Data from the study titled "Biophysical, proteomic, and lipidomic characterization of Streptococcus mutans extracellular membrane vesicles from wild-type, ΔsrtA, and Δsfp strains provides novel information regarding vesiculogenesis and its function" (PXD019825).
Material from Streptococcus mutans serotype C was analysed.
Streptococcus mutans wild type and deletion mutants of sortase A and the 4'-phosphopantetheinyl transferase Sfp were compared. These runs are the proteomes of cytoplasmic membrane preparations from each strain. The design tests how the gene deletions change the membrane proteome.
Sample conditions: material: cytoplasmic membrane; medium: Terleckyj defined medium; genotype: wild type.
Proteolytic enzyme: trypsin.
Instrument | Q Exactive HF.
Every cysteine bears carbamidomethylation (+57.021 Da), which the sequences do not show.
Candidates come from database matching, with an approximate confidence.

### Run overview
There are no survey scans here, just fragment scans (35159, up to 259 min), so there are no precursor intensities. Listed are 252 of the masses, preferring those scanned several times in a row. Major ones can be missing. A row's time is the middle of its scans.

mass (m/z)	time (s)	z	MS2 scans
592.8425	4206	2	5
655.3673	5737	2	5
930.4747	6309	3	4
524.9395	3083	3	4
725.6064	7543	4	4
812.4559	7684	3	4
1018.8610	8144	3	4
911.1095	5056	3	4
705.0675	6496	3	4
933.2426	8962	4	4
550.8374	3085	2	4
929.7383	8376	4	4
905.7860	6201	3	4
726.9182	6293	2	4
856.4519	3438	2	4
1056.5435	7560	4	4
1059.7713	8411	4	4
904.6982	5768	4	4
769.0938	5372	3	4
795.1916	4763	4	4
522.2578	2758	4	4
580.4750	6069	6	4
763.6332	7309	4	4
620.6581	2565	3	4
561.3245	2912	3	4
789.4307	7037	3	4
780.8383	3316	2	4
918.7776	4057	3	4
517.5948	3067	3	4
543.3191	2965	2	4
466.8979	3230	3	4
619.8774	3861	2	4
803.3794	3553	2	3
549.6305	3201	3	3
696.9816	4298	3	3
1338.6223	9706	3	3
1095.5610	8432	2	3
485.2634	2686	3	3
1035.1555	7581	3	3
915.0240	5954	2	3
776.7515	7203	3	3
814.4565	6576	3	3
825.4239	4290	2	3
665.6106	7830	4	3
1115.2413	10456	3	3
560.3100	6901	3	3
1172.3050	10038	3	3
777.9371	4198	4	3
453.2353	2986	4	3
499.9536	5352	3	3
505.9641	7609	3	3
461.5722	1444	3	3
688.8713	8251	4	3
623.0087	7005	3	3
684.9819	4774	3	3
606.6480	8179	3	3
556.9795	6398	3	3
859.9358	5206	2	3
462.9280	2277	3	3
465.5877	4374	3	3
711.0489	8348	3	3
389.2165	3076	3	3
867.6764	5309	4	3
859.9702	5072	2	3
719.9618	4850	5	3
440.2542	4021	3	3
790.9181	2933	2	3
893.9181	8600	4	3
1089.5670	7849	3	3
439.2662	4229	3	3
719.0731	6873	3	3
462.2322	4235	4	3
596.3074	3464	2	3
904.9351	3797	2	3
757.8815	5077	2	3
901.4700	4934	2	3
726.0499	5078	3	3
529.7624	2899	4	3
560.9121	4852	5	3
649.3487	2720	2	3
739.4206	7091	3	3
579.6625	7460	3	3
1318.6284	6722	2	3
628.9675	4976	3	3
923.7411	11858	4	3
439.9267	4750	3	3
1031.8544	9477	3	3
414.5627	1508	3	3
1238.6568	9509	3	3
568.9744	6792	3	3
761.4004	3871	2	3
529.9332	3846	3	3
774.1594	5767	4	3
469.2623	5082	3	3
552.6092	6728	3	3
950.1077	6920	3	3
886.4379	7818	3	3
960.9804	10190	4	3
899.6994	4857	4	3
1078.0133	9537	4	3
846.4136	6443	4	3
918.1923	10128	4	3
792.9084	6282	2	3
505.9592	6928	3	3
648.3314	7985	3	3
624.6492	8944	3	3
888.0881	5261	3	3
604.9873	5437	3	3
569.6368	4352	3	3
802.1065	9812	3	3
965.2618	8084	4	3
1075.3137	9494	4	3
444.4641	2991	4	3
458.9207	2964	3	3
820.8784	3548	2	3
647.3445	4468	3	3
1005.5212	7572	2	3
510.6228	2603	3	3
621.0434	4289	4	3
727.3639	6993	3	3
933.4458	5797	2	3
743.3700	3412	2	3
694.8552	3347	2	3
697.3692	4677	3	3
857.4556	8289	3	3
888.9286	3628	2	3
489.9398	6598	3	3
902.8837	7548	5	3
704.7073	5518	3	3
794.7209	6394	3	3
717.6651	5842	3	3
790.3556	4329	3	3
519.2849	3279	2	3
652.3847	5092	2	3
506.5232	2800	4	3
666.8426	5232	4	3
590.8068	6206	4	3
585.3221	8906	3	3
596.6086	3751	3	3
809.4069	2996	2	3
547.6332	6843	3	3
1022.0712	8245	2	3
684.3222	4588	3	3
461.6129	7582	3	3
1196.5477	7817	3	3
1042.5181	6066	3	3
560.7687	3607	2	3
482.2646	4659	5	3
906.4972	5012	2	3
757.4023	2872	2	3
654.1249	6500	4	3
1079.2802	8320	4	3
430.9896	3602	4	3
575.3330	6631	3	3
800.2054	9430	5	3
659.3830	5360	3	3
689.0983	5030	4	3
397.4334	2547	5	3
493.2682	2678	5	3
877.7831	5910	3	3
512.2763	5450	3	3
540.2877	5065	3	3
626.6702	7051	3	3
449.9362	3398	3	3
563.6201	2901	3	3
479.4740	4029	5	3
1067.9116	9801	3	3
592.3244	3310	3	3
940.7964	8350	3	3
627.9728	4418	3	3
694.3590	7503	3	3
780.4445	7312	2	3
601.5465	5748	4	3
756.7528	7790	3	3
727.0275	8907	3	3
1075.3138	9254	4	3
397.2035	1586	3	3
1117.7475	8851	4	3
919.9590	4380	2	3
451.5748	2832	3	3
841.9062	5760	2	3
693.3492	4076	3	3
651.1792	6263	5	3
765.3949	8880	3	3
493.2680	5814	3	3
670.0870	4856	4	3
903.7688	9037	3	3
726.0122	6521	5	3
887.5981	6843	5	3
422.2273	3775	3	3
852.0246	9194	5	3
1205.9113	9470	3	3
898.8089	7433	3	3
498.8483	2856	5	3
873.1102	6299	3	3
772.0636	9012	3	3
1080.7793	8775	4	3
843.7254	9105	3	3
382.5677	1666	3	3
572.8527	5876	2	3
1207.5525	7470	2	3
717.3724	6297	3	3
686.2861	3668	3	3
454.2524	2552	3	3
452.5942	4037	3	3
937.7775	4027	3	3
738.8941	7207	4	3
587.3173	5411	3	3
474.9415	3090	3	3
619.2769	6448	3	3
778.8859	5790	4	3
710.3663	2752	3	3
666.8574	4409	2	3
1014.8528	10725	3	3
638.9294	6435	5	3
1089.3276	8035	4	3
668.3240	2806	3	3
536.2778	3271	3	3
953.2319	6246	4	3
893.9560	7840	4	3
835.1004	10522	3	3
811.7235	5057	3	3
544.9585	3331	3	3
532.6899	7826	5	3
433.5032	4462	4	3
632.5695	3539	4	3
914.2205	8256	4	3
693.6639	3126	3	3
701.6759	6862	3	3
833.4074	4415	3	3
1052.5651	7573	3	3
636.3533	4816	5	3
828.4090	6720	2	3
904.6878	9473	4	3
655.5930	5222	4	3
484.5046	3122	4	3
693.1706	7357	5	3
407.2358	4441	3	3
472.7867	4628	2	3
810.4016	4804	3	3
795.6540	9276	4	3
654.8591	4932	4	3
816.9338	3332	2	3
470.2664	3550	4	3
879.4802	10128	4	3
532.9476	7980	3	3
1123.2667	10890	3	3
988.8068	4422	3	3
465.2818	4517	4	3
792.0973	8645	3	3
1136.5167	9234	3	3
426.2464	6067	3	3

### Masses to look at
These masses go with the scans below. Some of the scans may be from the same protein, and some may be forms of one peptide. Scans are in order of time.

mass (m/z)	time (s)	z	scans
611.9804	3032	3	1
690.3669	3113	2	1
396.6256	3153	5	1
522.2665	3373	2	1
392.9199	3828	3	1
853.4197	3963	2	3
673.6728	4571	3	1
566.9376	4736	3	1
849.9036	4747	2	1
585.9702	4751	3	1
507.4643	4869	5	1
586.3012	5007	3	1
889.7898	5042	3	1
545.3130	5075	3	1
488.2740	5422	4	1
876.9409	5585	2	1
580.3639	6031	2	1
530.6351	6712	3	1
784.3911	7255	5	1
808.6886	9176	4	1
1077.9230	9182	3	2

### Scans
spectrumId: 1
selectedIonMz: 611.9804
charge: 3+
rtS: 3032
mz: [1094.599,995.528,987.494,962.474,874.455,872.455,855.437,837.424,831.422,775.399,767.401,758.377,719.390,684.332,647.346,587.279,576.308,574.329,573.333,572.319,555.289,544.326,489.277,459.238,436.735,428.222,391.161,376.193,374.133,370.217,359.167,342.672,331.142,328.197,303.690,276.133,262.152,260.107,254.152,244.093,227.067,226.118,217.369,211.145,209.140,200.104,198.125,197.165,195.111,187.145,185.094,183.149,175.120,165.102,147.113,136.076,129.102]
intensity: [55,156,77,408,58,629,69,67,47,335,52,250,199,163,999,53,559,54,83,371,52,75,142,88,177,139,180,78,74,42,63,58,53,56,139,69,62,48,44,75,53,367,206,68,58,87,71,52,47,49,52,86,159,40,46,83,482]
Peak assignments:
647.346 → y6+
872.455 → y8+
576.308 → y5+
962.474 → b8+
572.319 → b5+
226.118 → int PQ
775.399 → y7+
758.377 → y7-NH3+
719.390 → b6+
391.161 → int FQD
436.735 → y8++
175.120 → y1+
489.277 → y4+
428.222 → y8-NH3++
459.238 → b4+
200.104 → int AQ
376.193 → y3+
544.326 → a5+
244.093 → int QD
198.125 → int PQ-CO
855.437 → y8-NH3+
276.133 → int FQ
359.167 → y3-NH3+
262.152 → y2+
328.197 → b3+
331.142 → int AQM
555.289 → b5-NH3+
260.107 → int QM
Peptide call: KAQMIFQDPQASLNSR (prob. 0.99)
From: Oligopeptide transport ATP-binding protein OppF (oppF, P72479)

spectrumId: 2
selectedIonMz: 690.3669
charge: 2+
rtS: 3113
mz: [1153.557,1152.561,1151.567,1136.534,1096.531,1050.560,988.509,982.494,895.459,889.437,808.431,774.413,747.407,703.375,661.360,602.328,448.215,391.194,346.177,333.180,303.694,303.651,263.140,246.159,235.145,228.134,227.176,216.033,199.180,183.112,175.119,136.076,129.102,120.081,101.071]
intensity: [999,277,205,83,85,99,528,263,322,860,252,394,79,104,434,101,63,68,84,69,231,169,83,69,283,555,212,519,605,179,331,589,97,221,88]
Peak assignments:
1153.557 → y11+
199.180 → a2+
661.360 → y6+
175.119 → y1+
895.459 → y8+
982.494 → y9+
808.431 → y7+
120.081 → imm. F
227.176 → b2+
101.071 → imm. Q
1096.531 → y10+
1136.534 → y11-NH3+
Peptide call: ILGNSSFSQTGLR (prob. 0.99)
From: DUF3114 domain-containing protein (IGS65_004345, A0AAX1K5H8)

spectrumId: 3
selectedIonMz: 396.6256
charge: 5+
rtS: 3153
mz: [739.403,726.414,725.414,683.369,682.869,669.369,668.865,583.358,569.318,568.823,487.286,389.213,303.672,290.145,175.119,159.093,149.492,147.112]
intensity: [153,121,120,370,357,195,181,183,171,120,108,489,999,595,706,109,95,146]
Peak assignments:
175.119 → y1+
290.145 → y2+
389.213 → y3+
683.369 → b11++ 13C
682.869 → b11++
583.358 → b5+
739.403 → b12++
568.823 → b9++
487.286 → b8++
Peptide call: IREALPHRYPMLLVDR (prob. 0.99)
From: 3-hydroxyacyl-[acyl-carrier-protein] dehydratase FabZ (fabZ, A0AAX1K2D6)

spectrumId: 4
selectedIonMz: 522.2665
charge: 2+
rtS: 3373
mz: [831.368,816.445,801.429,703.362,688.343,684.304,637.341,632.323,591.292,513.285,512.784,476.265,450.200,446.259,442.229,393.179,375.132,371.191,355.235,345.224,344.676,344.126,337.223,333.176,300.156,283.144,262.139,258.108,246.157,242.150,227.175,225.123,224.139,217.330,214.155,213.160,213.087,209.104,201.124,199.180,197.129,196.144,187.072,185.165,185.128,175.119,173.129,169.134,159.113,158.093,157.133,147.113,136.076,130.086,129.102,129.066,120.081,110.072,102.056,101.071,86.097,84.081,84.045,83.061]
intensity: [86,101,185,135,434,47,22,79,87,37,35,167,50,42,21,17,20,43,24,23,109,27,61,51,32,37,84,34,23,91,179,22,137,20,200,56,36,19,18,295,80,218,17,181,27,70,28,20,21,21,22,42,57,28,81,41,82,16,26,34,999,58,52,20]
Peak assignments:
86.097 → imm. L/I
185.165 → a2+
831.368 → y7+
262.139 → y2+
120.081 → imm. F
129.102 → y1-H2O+
84.081 → imm. K-NH3
136.076 → imm. Y
213.160 → b2+
450.200 → y4+
684.304 → y6+
147.113 → y1+
130.086 → y1-NH3+
375.132 → int AGMD
393.179 → y3+
Peptide call: LVFYAGMDK (prob. 0.99)
From: 3-hydroxyacyl-[acyl-carrier-protein] dehydratase FabZ (fabZ, A0AAX1K2D6)
Probably mixed in: QILPDMVAR/2 at m/z 521.79, with y1+ 175.119, b2+ 242.150, y2+ 246.157, y3+ 345.224, b3+ 355.235, y4+ 476.265, y5+ 591.292, y6+ 688.343, y7+ 801.429

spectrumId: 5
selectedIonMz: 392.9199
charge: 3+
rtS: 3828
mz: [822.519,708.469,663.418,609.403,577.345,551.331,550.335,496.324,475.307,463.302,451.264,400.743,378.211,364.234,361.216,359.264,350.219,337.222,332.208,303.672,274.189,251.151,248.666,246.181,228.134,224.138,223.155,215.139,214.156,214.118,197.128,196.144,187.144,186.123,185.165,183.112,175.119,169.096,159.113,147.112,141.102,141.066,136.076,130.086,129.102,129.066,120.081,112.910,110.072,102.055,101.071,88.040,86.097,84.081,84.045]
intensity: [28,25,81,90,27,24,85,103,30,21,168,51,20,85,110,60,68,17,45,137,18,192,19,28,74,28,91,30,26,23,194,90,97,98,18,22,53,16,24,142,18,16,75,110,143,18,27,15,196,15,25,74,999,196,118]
Peak assignments:
86.097 → imm. L/I
110.072 → imm. H
84.081 → imm. K-NH3
251.151 → int LH
451.264 → b4-H2O+
129.102 → y1-H2O+
147.112 → y1+
84.045 → imm. Q-NH3
130.086 → y1-NH3+
496.324 → y4+
186.123 → int NV-CO
223.155 → int LH-CO
609.403 → y5+
364.234 → int LHI
550.335 → b5-H2O+
663.418 → b6-H2O+
228.134 → int LN
350.219 → int VLH
359.264 → y3+
400.743 → b7-H2O++
224.138 → b2-H2O+
246.181 → y2+
822.519 → y7+
214.156 → a2+
101.071 → a1+
708.469 → y6+
214.118 → int NV
463.302 → int VLHI
248.666 → y4++
337.222 → b3-H2O+
Peptide call: QLLNVLHIVK (prob. 0.99)
From: Alpha-1,4 glucan phosphorylase (IGS65_001035, A0AAX1K3M9)

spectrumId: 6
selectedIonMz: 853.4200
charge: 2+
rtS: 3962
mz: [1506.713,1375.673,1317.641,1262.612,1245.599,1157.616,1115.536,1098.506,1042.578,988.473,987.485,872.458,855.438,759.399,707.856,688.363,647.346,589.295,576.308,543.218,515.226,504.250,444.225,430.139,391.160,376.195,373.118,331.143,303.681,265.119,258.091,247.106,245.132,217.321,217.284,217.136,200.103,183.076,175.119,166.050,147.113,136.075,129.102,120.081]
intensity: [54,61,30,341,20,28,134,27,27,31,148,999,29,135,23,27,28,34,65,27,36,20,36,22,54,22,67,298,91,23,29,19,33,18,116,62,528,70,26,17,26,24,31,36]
Compared with scan 1, the neutral mass is about 128.09 Da lighter. The peaks in common include that scan's y1+, y3+, y5+, y6+ and y8+. Shifted by that mass: that scan's b3+ to 200.103 (b2+ here), b4+ to 331.143 (b3+ here), b5+ to 444.225 (b4+ here).
Peak assignments:
872.458 → y8+
200.103 → b2+
1262.612 → y11+
331.143 → b3+
987.485 → y9+
1115.536 → y10+
183.076 → b2-NH3+
576.308 → y5+
217.136 → int MI-CO
391.160 → int FQD
120.081 → imm. F
444.225 → b4+
245.132 → int MI
855.438 → y8-NH3+
647.346 → y6+
1098.506 → y10-NH3+
175.119 → y1+
376.195 → y3+
Peptide call: AQMIFQDPQASLNSR (prob. 0.99)
From: Oligopeptide transport ATP-binding protein OppF (oppF, P72479)

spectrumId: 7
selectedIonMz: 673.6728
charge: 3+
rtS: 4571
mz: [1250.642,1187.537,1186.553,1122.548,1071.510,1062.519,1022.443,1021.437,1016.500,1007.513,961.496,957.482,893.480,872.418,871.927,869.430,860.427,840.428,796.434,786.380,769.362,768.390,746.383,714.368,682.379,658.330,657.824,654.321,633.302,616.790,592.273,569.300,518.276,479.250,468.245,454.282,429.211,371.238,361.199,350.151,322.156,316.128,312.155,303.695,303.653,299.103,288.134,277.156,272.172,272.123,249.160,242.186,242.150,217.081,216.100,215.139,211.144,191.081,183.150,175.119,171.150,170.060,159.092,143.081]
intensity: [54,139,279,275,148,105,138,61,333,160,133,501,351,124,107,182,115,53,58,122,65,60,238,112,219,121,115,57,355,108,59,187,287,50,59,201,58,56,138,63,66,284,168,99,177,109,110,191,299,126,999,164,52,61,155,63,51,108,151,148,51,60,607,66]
Peak assignments:
249.160 → a2+
159.092 → imm. W
957.482 → y8+
633.302 → y5+
893.480 → y8-CH4SO+
272.172 → y2+
518.276 → y4+
316.128 → int WE
1186.553 → y10+
1122.548 → y10-CH4SO+
746.383 → y6+
277.156 → b2+
569.300 → y5-CH4SO+
242.186 → int LK
1071.510 → y9+
175.119 → y1+
658.330 → y11++ 13C
860.427 → y7+
657.824 → y11++
714.368 → y12++
288.134 → int WE-CO
871.927 → y14++
1062.519 → b8+
322.156 → int YW-CO
350.151 → int YW
592.273 → b4+
796.434 → y7-CH4SO+
429.211 → int WEL
371.238 → y3+
1250.642 → y11-CH4SO+
479.250 → y8++
Peptide call: LYWELKDNPNLDM[Oxidation]VPR (prob. 0.99)
From: Alpha-1,4 glucan phosphorylase (IGS65_001035, A0AAX1K3M9)

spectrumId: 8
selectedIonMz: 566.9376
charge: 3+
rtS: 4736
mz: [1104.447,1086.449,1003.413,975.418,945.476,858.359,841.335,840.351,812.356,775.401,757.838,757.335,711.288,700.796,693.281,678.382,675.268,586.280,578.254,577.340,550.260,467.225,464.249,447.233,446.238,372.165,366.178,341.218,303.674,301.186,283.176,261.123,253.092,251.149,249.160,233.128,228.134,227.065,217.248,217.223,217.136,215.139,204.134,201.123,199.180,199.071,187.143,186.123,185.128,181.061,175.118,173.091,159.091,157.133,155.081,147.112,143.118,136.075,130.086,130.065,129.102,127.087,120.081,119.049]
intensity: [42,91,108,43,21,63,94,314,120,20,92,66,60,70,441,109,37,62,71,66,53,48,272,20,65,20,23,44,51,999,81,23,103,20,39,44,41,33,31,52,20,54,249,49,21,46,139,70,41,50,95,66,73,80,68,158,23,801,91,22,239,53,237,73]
Peak assignments:
301.186 → y3+
136.075 → imm. Y
693.281 → b6-H2O+
840.351 → b7-H2O+
464.249 → y4+
204.134 → y2+
129.102 → y1-H2O+
120.081 → imm. F
147.112 → y1+
187.143 → int TL-CO
678.382 → y6+
1003.413 → b8-H2O+
253.092 → int HD
130.086 → y1-NH3+
283.176 → y3-H2O+
578.254 → b5-H2O+
186.123 → y2-H2O+
155.081 → int PG
446.238 → y4-H2O+
858.359 → b7+
711.288 → b6+
215.139 → int TL
127.087 → int PG-CO
467.225 → int DTLH
233.128 → int YP-CO
227.065 → b2-H2O+
366.178 → int LHD
261.123 → int YP
251.149 → int LH
Peptide call: EDTLHDFYTLYPGK (prob. 0.99)
From: Alpha-1,4 glucan phosphorylase (IGS65_001035, A0AAX1K3M9)

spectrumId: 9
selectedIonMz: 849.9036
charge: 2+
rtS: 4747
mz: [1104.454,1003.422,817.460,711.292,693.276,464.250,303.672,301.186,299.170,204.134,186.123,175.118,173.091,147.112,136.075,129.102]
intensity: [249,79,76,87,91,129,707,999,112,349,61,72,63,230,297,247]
The same neutral mass as scan 8, at another charge and at about the same time. The peaks in common include scan 8's b6+, y1+, y2+, y3+ and y4+.
Peak assignments:
301.186 → y3+
204.134 → y2+
136.075 → imm. Y
1104.454 → b9-H2O+
129.102 → y1-H2O+
147.112 → y1+
464.250 → y4+
693.276 → b6-H2O+
711.292 → b6+
1003.422 → b8-H2O+
186.123 → y2-H2O+
Peptide call: EDTLHDFYTLYPGK (prob. 0.90)
From: Alpha-1,4 glucan phosphorylase (IGS65_001035, A0AAX1K3M9)

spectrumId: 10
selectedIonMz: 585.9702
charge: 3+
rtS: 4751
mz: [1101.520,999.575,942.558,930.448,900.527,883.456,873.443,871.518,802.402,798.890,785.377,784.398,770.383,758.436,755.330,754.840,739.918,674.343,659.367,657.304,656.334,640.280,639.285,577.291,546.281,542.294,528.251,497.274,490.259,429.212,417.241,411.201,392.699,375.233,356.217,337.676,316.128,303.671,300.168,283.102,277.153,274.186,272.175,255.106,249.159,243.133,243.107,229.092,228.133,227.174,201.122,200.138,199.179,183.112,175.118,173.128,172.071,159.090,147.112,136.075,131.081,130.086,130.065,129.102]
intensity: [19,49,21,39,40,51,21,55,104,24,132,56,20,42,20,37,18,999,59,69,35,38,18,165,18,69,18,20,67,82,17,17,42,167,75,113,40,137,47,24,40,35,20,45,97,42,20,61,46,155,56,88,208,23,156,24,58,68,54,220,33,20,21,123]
Peak assignments:
674.343 → y6+
199.179 → a2+
375.233 → y3+
577.291 → y5+
175.118 → y1+
227.174 → b2+
785.377 → y7-NH3+
337.676 → y6++
802.402 → y7+
429.212 → int LEW
356.217 → b3+
542.294 → b4+
159.090 → imm. W
490.259 → y4+
229.092 → int GNG
172.071 → int GN
201.122 → int TV
784.398 → y7-H2O+
883.456 → b8+
300.168 → int WL
243.133 → int LE
392.699 → y7-H2O++
316.128 → int EW
656.334 → y6-H2O+
274.186 → y2+
173.128 → int TV-CO
183.112 → int TV-H2O
873.443 → y8+
243.107 → int NGA
272.175 → int WL-CO
1101.520 → y11+
411.201 → int LEW-H2O
Peptide call: ILEWLGNGAQPSDTVR (prob. 0.99)
From: Small ribosomal subunit protein bS16 (rpsP, Q8DUN9)

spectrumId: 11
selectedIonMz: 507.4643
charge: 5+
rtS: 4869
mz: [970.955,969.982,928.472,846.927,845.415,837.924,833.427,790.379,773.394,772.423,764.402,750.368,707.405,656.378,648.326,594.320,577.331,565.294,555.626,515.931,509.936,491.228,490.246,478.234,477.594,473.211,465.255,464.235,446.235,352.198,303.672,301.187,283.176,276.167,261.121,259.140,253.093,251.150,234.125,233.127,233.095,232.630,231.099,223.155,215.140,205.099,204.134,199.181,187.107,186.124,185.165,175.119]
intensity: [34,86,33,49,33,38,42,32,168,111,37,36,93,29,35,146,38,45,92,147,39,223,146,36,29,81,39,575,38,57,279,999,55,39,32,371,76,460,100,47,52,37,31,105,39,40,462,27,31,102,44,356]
Peak assignments:
301.187 → y3+
204.134 → y2+
251.150 → b2+
773.394 → b13++
515.931 → b13+++
594.320 → b5+
223.155 → a2+
186.124 → y2-H2O+
707.405 → b6+
969.982 → b16-H2O++
253.093 → int HD
352.198 → b3+
283.176 → y3-H2O+
846.927 → b14++
233.127 → int YP-CO
215.140 → int TL
837.924 → b14-H2O++
577.331 → y5+
232.630 → y4++
764.402 → b13-H2O++
928.472 → b15++
261.121 → int YP
231.099 → int TE
187.107 → y2-NH3+
477.594 → b12+++
Peptide call: LHTELLKEDTLHDFYTLYPGK (prob. 0.99)
From: Alpha-1,4 glucan phosphorylase (IGS65_001035, A0AAX1K3M9)

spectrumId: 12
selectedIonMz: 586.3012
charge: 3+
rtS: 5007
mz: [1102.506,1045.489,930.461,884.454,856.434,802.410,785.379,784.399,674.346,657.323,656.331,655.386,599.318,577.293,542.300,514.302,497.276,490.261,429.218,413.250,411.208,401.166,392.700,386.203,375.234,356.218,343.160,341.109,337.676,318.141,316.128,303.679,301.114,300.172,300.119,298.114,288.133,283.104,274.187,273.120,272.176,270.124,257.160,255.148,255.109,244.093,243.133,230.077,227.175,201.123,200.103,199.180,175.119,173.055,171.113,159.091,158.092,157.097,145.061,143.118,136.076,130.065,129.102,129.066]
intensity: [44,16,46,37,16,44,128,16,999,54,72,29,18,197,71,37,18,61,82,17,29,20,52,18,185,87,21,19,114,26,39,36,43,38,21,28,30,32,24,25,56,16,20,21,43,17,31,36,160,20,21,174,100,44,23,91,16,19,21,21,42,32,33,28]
Against scan 10, the neutral mass is about 0.99 Da heavier. The peaks in common include that scan's y1+, y2+, y3+, y4+, y5+, y6+, y6++ and y7+. Moved by the same mass: scan 10's b8+ to 884.454, y11+ to 1102.506.
Peak assignments:
674.346 → y6+
577.293 → y5+
375.234 → y3+
199.180 → a2+
227.175 → b2+
785.379 → y7-NH3+
337.676 → y6++
175.119 → y1+
159.091 → imm. W
356.218 → b3+
656.331 → y6-H2O+
542.300 → b4+
490.261 → y4+
272.176 → int WL-CO
657.323 → y6-NH3+
392.700 → y7-H2O++
930.461 → y9+
173.055 → int GN[Deamidated]
1102.506 → y11+
802.410 → y7+
301.114 → int GN[Deamidated]GA
316.128 → int EW
300.172 → int WL
514.302 → a4+
884.454 → b8+
230.077 → int GN[Deamidated]G
243.133 → int LE
288.133 → int EW-CO
655.386 → b5+
129.066 → int GA
274.187 → y2+
171.113 → int LG
145.061 → int GN[Deamidated]-CO
300.119 → int PSD
143.118 → int LG-CO
343.160 → int LGN[Deamidated]G
200.103 → int AQ
257.160 → y2-NH3+
201.123 → int TV
401.166 → int PSDT
244.093 → int N[Deamidated]GA
158.092 → y1-NH3+
784.399 → y7-H2O+
1045.489 → y10+
Peptide call: ILEWLGN[Deamidated]GAQPSDTVR (prob. 0.99)
From: Small ribosomal subunit protein bS16 (rpsP, Q8DUN9)

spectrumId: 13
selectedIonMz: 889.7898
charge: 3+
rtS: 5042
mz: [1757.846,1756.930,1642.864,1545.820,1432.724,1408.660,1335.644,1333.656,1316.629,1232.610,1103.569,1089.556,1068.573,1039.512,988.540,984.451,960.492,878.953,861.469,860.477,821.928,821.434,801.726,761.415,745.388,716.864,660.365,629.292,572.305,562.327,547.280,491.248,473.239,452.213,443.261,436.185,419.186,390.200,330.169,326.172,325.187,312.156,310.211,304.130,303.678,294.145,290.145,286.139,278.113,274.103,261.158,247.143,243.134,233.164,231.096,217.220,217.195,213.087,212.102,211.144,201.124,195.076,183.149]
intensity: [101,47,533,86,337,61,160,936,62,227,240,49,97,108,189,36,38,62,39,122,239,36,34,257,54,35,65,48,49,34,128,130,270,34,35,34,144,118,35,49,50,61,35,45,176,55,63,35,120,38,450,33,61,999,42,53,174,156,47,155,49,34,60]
Peak assignments:
233.164 → a2+
1333.656 → y11+
1642.864 → y14+
261.158 → b2+
1432.724 → y12+
473.239 → b4-H2O+
761.415 → y6+
1103.569 → y9+
821.928 → y14++
1232.610 → y10+
988.540 → y8+
213.087 → int ET-H2O
211.144 → int PL
419.186 → y3+
491.248 → b4+
547.280 → y4+
860.477 → y7+
278.113 → int YN
390.200 → b3+
1039.512 → y18++
1545.820 → y13+
660.365 → y5+
290.145 → y2+
1316.629 → y11-NH3+
878.953 → y15++
243.134 → int IE
183.149 → int PL-CO
325.187 → int NPL
201.124 → int TV
572.305 → b5-H2O+
212.102 → int NP
231.096 → int ET
960.492 → y16++
310.211 → int PLV
716.864 → y12++
Peptide call: FIETVGTYNPLVTEN[Deamidated]QVTLKEDR (prob. 0.95)
From: Small ribosomal subunit protein bS16 (rpsP, Q8DUN9)

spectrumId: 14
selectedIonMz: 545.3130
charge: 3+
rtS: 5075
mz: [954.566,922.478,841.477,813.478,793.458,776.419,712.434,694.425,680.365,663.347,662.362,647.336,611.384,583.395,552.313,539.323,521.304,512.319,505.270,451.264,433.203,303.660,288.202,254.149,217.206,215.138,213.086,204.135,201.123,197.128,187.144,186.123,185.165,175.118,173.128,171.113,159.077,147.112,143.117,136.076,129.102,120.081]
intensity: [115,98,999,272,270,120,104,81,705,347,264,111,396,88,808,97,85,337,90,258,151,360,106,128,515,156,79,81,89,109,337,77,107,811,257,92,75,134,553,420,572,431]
Peak assignments:
841.477 → b7+
175.118 → y1+
552.313 → y4+
680.365 → y5+
136.076 → imm. Y
611.384 → b5+
663.347 → y5-NH3+
512.319 → b4+
813.478 → a7+
793.458 → y6+
662.362 → y5-H2O+
451.264 → y3+
173.128 → int VT-CO
776.419 → y6-NH3+
954.566 → b8+
288.202 → y2+
712.434 → b6+
201.123 → int VT
583.395 → a5+
694.425 → b6-H2O+
Peptide call: LREIVTELQTYLR (prob. 0.99)
From: GntR family transcriptional regulator (IGS65_003170, A0AAX1K4P3)

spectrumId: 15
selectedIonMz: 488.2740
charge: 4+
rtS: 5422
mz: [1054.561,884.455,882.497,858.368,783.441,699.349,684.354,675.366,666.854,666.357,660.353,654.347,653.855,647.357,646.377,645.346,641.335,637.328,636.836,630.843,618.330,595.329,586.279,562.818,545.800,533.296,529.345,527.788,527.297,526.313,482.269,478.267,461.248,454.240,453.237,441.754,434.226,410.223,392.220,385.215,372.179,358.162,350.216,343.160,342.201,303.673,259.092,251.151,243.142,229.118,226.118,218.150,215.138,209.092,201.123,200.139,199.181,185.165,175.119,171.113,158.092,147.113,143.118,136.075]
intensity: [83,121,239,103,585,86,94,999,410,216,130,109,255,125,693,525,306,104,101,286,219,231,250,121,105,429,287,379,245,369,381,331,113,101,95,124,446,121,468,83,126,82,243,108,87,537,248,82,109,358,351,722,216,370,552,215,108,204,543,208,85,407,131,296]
Peak assignments:
646.377 → b12-H2O++
175.119 → y1+
434.226 → y7-NH3++
527.788 → y9++
526.313 → y4+
641.335 → y5+
666.357 → b6-H2O+
200.139 → a2+
884.455 → y7+
461.248 → y12+++
343.160 → b3+
684.354 → b6+
342.201 → int DLL
158.092 → y1-NH3+
385.215 → y6++
1054.561 → y9+
Peptide call: VQDLLDLVGLN[Deamidated]KDHLTR (prob. 0.95)
From: Oligopeptide transport ATP-binding protein OppF (oppF, P72479)

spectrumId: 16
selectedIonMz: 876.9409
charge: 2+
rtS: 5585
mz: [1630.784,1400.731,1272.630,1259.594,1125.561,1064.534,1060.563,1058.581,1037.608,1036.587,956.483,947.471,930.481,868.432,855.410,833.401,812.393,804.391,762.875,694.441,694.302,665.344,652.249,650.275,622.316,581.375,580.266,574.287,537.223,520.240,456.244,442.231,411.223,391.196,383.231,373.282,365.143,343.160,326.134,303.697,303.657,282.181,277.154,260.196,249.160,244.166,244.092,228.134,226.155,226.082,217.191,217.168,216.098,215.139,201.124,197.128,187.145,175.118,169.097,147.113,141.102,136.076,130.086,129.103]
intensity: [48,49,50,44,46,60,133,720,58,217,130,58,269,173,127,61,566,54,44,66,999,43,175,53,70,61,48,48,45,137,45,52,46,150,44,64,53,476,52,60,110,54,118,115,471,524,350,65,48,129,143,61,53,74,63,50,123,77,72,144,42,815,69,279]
Peak assignments: no ion series assigned
Peptide call: not identified
Seems to contain ions of: YLNEVVPALTEKFNYTSVM[Oxidation]AVPK/3 at m/z 877.13, with y1+ 147.113, y2+ 244.166, b2+ 277.154, b3+ 391.196, b4+ 520.240, y10+ 1125.561, y11+ 1272.630, y12+ 1400.731

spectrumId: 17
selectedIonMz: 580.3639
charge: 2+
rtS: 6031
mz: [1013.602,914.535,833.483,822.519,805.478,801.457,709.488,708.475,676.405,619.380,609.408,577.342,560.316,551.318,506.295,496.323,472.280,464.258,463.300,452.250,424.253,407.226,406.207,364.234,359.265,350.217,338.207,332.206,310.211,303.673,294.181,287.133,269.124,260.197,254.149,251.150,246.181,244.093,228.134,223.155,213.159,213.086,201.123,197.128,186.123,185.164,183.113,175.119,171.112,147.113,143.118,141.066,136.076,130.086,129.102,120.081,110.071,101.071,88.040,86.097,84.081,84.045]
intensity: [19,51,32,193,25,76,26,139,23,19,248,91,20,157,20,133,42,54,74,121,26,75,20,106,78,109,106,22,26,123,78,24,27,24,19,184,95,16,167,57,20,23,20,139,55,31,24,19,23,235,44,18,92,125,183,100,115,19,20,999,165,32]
Against scan 5, this peptide measures about 17.02 Da lighter. The peaks in common include scan 5's y1+, y2+, y3+, y4+, y5+, y6+ and y7+.
Peak assignments:
86.097 → imm. L/I
609.408 → y5+
147.113 → y1+
822.519 → y7+
251.150 → int LH
129.102 → y1-H2O+
228.134 → int LN
84.081 → imm. K-NH3
551.318 → b5+
197.128 → a2+
708.475 → y6+
496.323 → y4+
130.086 → y1-NH3+
452.250 → b4+
110.071 → imm. H
350.217 → int VLH
338.207 → b3+
364.234 → int LHI
246.181 → y2+
359.265 → y3+
801.457 → b7+
463.300 → int VLHI
223.155 → int LH-CO
464.258 → int NVLH
84.045 → a1+
185.164 → int VL-CO
310.211 → a3+
424.253 → a4+
213.159 → int VL
101.071 → imm. Q
Peptide call: [Gln->pyro-Glu]-QLLNVLHIVK (prob. 0.99)
From: Alpha-1,4 glucan phosphorylase (IGS65_001035, A0AAX1K3M9)

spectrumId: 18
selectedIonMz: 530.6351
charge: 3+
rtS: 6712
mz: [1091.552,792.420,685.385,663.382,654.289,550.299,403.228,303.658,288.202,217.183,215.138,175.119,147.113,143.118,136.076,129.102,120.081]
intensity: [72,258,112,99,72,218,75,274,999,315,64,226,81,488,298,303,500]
Peak assignments:
288.202 → y2+
120.081 → imm. F
143.118 → a2+
792.420 → y6+
175.119 → y1+
550.299 → y4+
685.385 → b7+
663.382 → y5+
403.228 → y3+
1091.552 → y9+
Peptide call: GISLKDAIEIFDIR (prob. 0.99)
From: GntR family transcriptional regulator (IGS65_003170, A0AAX1K4P3)

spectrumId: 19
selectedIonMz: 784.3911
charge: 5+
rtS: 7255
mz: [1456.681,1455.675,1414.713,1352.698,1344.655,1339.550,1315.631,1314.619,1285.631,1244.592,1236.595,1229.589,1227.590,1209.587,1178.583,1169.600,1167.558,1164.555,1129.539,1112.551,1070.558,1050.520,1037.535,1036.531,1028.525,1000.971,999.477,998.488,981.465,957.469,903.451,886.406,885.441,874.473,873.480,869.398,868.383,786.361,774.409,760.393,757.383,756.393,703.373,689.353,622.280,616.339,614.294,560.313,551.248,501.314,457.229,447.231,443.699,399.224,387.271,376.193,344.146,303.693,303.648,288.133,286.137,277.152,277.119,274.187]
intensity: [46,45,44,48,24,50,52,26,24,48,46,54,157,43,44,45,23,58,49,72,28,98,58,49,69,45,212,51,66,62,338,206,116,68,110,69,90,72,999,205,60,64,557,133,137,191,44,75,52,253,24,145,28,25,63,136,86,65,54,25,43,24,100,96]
Peak assignments: no ion series assigned
Peptide call: no confident match
Seems to contain ions of: IYTETVGYAPAFYIAEIAGGSR/3 at m/z 783.73, with y4+ 376.193, y5+ 447.231, y6+ 560.313, y7+ 689.353, y8+ 760.393, y9+ 873.480, b9+ 998.488

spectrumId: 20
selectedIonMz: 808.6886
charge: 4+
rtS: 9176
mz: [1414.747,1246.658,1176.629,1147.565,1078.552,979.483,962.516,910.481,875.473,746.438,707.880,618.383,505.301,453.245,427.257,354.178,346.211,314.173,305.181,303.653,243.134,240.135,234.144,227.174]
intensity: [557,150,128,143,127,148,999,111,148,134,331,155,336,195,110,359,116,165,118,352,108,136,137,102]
Peak assignments:
962.516 → y9+
1414.747 → y14+
354.178 → int PAAN
505.301 → y5+
707.880 → y14++
453.245 → int PAANV
618.383 → y6+
1246.658 → y12+
875.473 → y8+
979.483 → b8+
1147.565 → b10-H2O+
234.144 → y2+
240.135 → int PAA
746.438 → y7+
1078.552 → b9+
305.181 → y3+
346.211 → b3+
427.257 → int LAEL
243.134 → int LE
227.174 → int LI
Peptide call: VVFLENYNVSLAELIIPAANVSEQISLASK (prob. 0.90)
From: Alpha-1,4 glucan phosphorylase (IGS65_001035, A0AAX1K3M9)

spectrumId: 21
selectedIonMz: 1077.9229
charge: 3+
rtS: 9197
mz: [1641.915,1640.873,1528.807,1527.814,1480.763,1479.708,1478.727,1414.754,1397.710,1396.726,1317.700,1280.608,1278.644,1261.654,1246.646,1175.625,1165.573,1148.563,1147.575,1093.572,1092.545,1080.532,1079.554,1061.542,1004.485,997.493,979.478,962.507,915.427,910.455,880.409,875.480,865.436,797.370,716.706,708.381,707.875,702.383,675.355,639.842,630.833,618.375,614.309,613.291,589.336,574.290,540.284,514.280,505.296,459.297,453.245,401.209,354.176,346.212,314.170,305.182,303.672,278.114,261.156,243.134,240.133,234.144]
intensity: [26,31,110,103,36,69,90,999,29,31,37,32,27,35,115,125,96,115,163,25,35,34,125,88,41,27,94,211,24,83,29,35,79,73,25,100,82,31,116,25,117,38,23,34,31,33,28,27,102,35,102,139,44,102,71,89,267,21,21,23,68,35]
Same neutral mass as scan 20, in a different charge state and at about the same time. The peaks in common include that scan's y3+, y5+, y6+, y8+, y9+, y12+, y14+ and y14++.
Peak assignments:
1414.754 → y14+
962.507 → y9+
1147.575 → b10-H2O+
1175.625 → y11+
1148.563 → b10-NH3+
1246.646 → y12+
1528.807 → y15+ 13C
1527.814 → y15+
505.296 → y5+
453.245 → int PAANV
346.212 → b3+
708.381 → y14++ 13C
1165.573 → b10+
979.478 → b8+
1478.727 → b13+
305.182 → y3+
1061.542 → b9-NH3+
707.875 → y14++
865.436 → b7+
314.170 → int LAE
240.133 → int PAA
354.176 → int PAAN
618.375 → y6+
1317.700 → y13+
875.480 → y8+
1261.654 → b11-NH3+
234.144 → y2+
459.297 → b4+
702.383 → b6+
1396.726 → y14-H2O+
1397.710 → y14-NH3+
243.134 → int LE
278.114 → int NY
261.156 → int FL
Peptide call: VVFLENYNVSLAELIIPAANVSEQISLASK (prob. 0.99)
From: Alpha-1,4 glucan phosphorylase (IGS65_001035, A0AAX1K3M9)

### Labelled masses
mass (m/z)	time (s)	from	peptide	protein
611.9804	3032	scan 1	KAQMIFQDPQASLNSR	oppF
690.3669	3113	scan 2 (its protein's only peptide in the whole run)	ILGNSSFSQTGLR	DUF3114 domain-containing protein (A0AAX1K5H8) (rests on one peptide)
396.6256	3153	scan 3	IREALPHRYPMLLVDR	fabZ
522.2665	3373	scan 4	LVFYAGMDK	fabZ
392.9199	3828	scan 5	QLLNVLHIVK	Alpha-1,4 glucan phosphorylase (A0AAX1K3M9)
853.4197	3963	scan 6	AQMIFQDPQASLNSR	oppF
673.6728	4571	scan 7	LYWELKDNPNLDM[Oxidation]VPR	Alpha-1,4 glucan phosphorylase (A0AAX1K3M9)
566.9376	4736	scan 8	EDTLHDFYTLYPGK	Alpha-1,4 glucan phosphorylase (A0AAX1K3M9)
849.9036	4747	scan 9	EDTLHDFYTLYPGK	Alpha-1,4 glucan phosphorylase (A0AAX1K3M9)
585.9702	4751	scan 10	ILEWLGNGAQPSDTVR	rpsP
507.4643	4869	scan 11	LHTELLKEDTLHDFYTLYPGK	Alpha-1,4 glucan phosphorylase (A0AAX1K3M9)
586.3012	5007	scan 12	ILEWLGN[Deamidated]GAQPSDTVR	rpsP
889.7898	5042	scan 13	FIETVGTYNPLVTEN[Deamidated]QVTLKEDR	rpsP
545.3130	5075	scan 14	LREIVTELQTYLR	GntR family transcriptional regulator (A0AAX1K4P3)
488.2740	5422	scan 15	VQDLLDLVGLN[Deamidated]KDHLTR	oppF
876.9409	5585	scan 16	unknown	-
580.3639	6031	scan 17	[Gln->pyro-Glu]-QLLNVLHIVK	Alpha-1,4 glucan phosphorylase (A0AAX1K3M9)
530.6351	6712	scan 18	GISLKDAIEIFDIR	GntR family transcriptional regulator (A0AAX1K4P3)
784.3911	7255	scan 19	unknown	-
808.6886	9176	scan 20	VVFLENYNVSLAELIIPAANVSEQISLASK	Alpha-1,4 glucan phosphorylase (A0AAX1K3M9)
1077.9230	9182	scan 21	VVFLENYNVSLAELIIPAANVSEQISLASK	Alpha-1,4 glucan phosphorylase (A0AAX1K3M9)

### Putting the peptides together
- Scans 1, 6 and 15: 3 peptides of Oligopeptide transport ATP-binding protein OppF (oppF, P72479). These scans cover residues 91-106 and 133-149 of its 308 residues.
- Scans 3 and 4: 2 peptides of 3-hydroxyacyl-[acyl-carrier-protein] dehydratase FabZ (fabZ, A0AAX1K2D6). These scans cover residues 7-22 and 81-89 of its 140 residues.
- Scans 5, 7, 8, 9, 11, 17, 20 and 21: 5 peptides of Alpha-1,4 glucan phosphorylase (IGS65_001035, A0AAX1K3M9). These scans cover residues 426-446, 544-569 and 610-639 of its 798 residues.
- Scans 10, 12 and 13: 2 peptides of Small ribosomal subunit protein bS16 (rpsP, Q8DUN9). These scans cover residues 33-71 of its 91 residues.
- Scans 14 and 18: 2 peptides of GntR family transcriptional regulator (IGS65_003170, A0AAX1K4P3). These scans cover residues 85-98 and 160-172 of its 229 residues.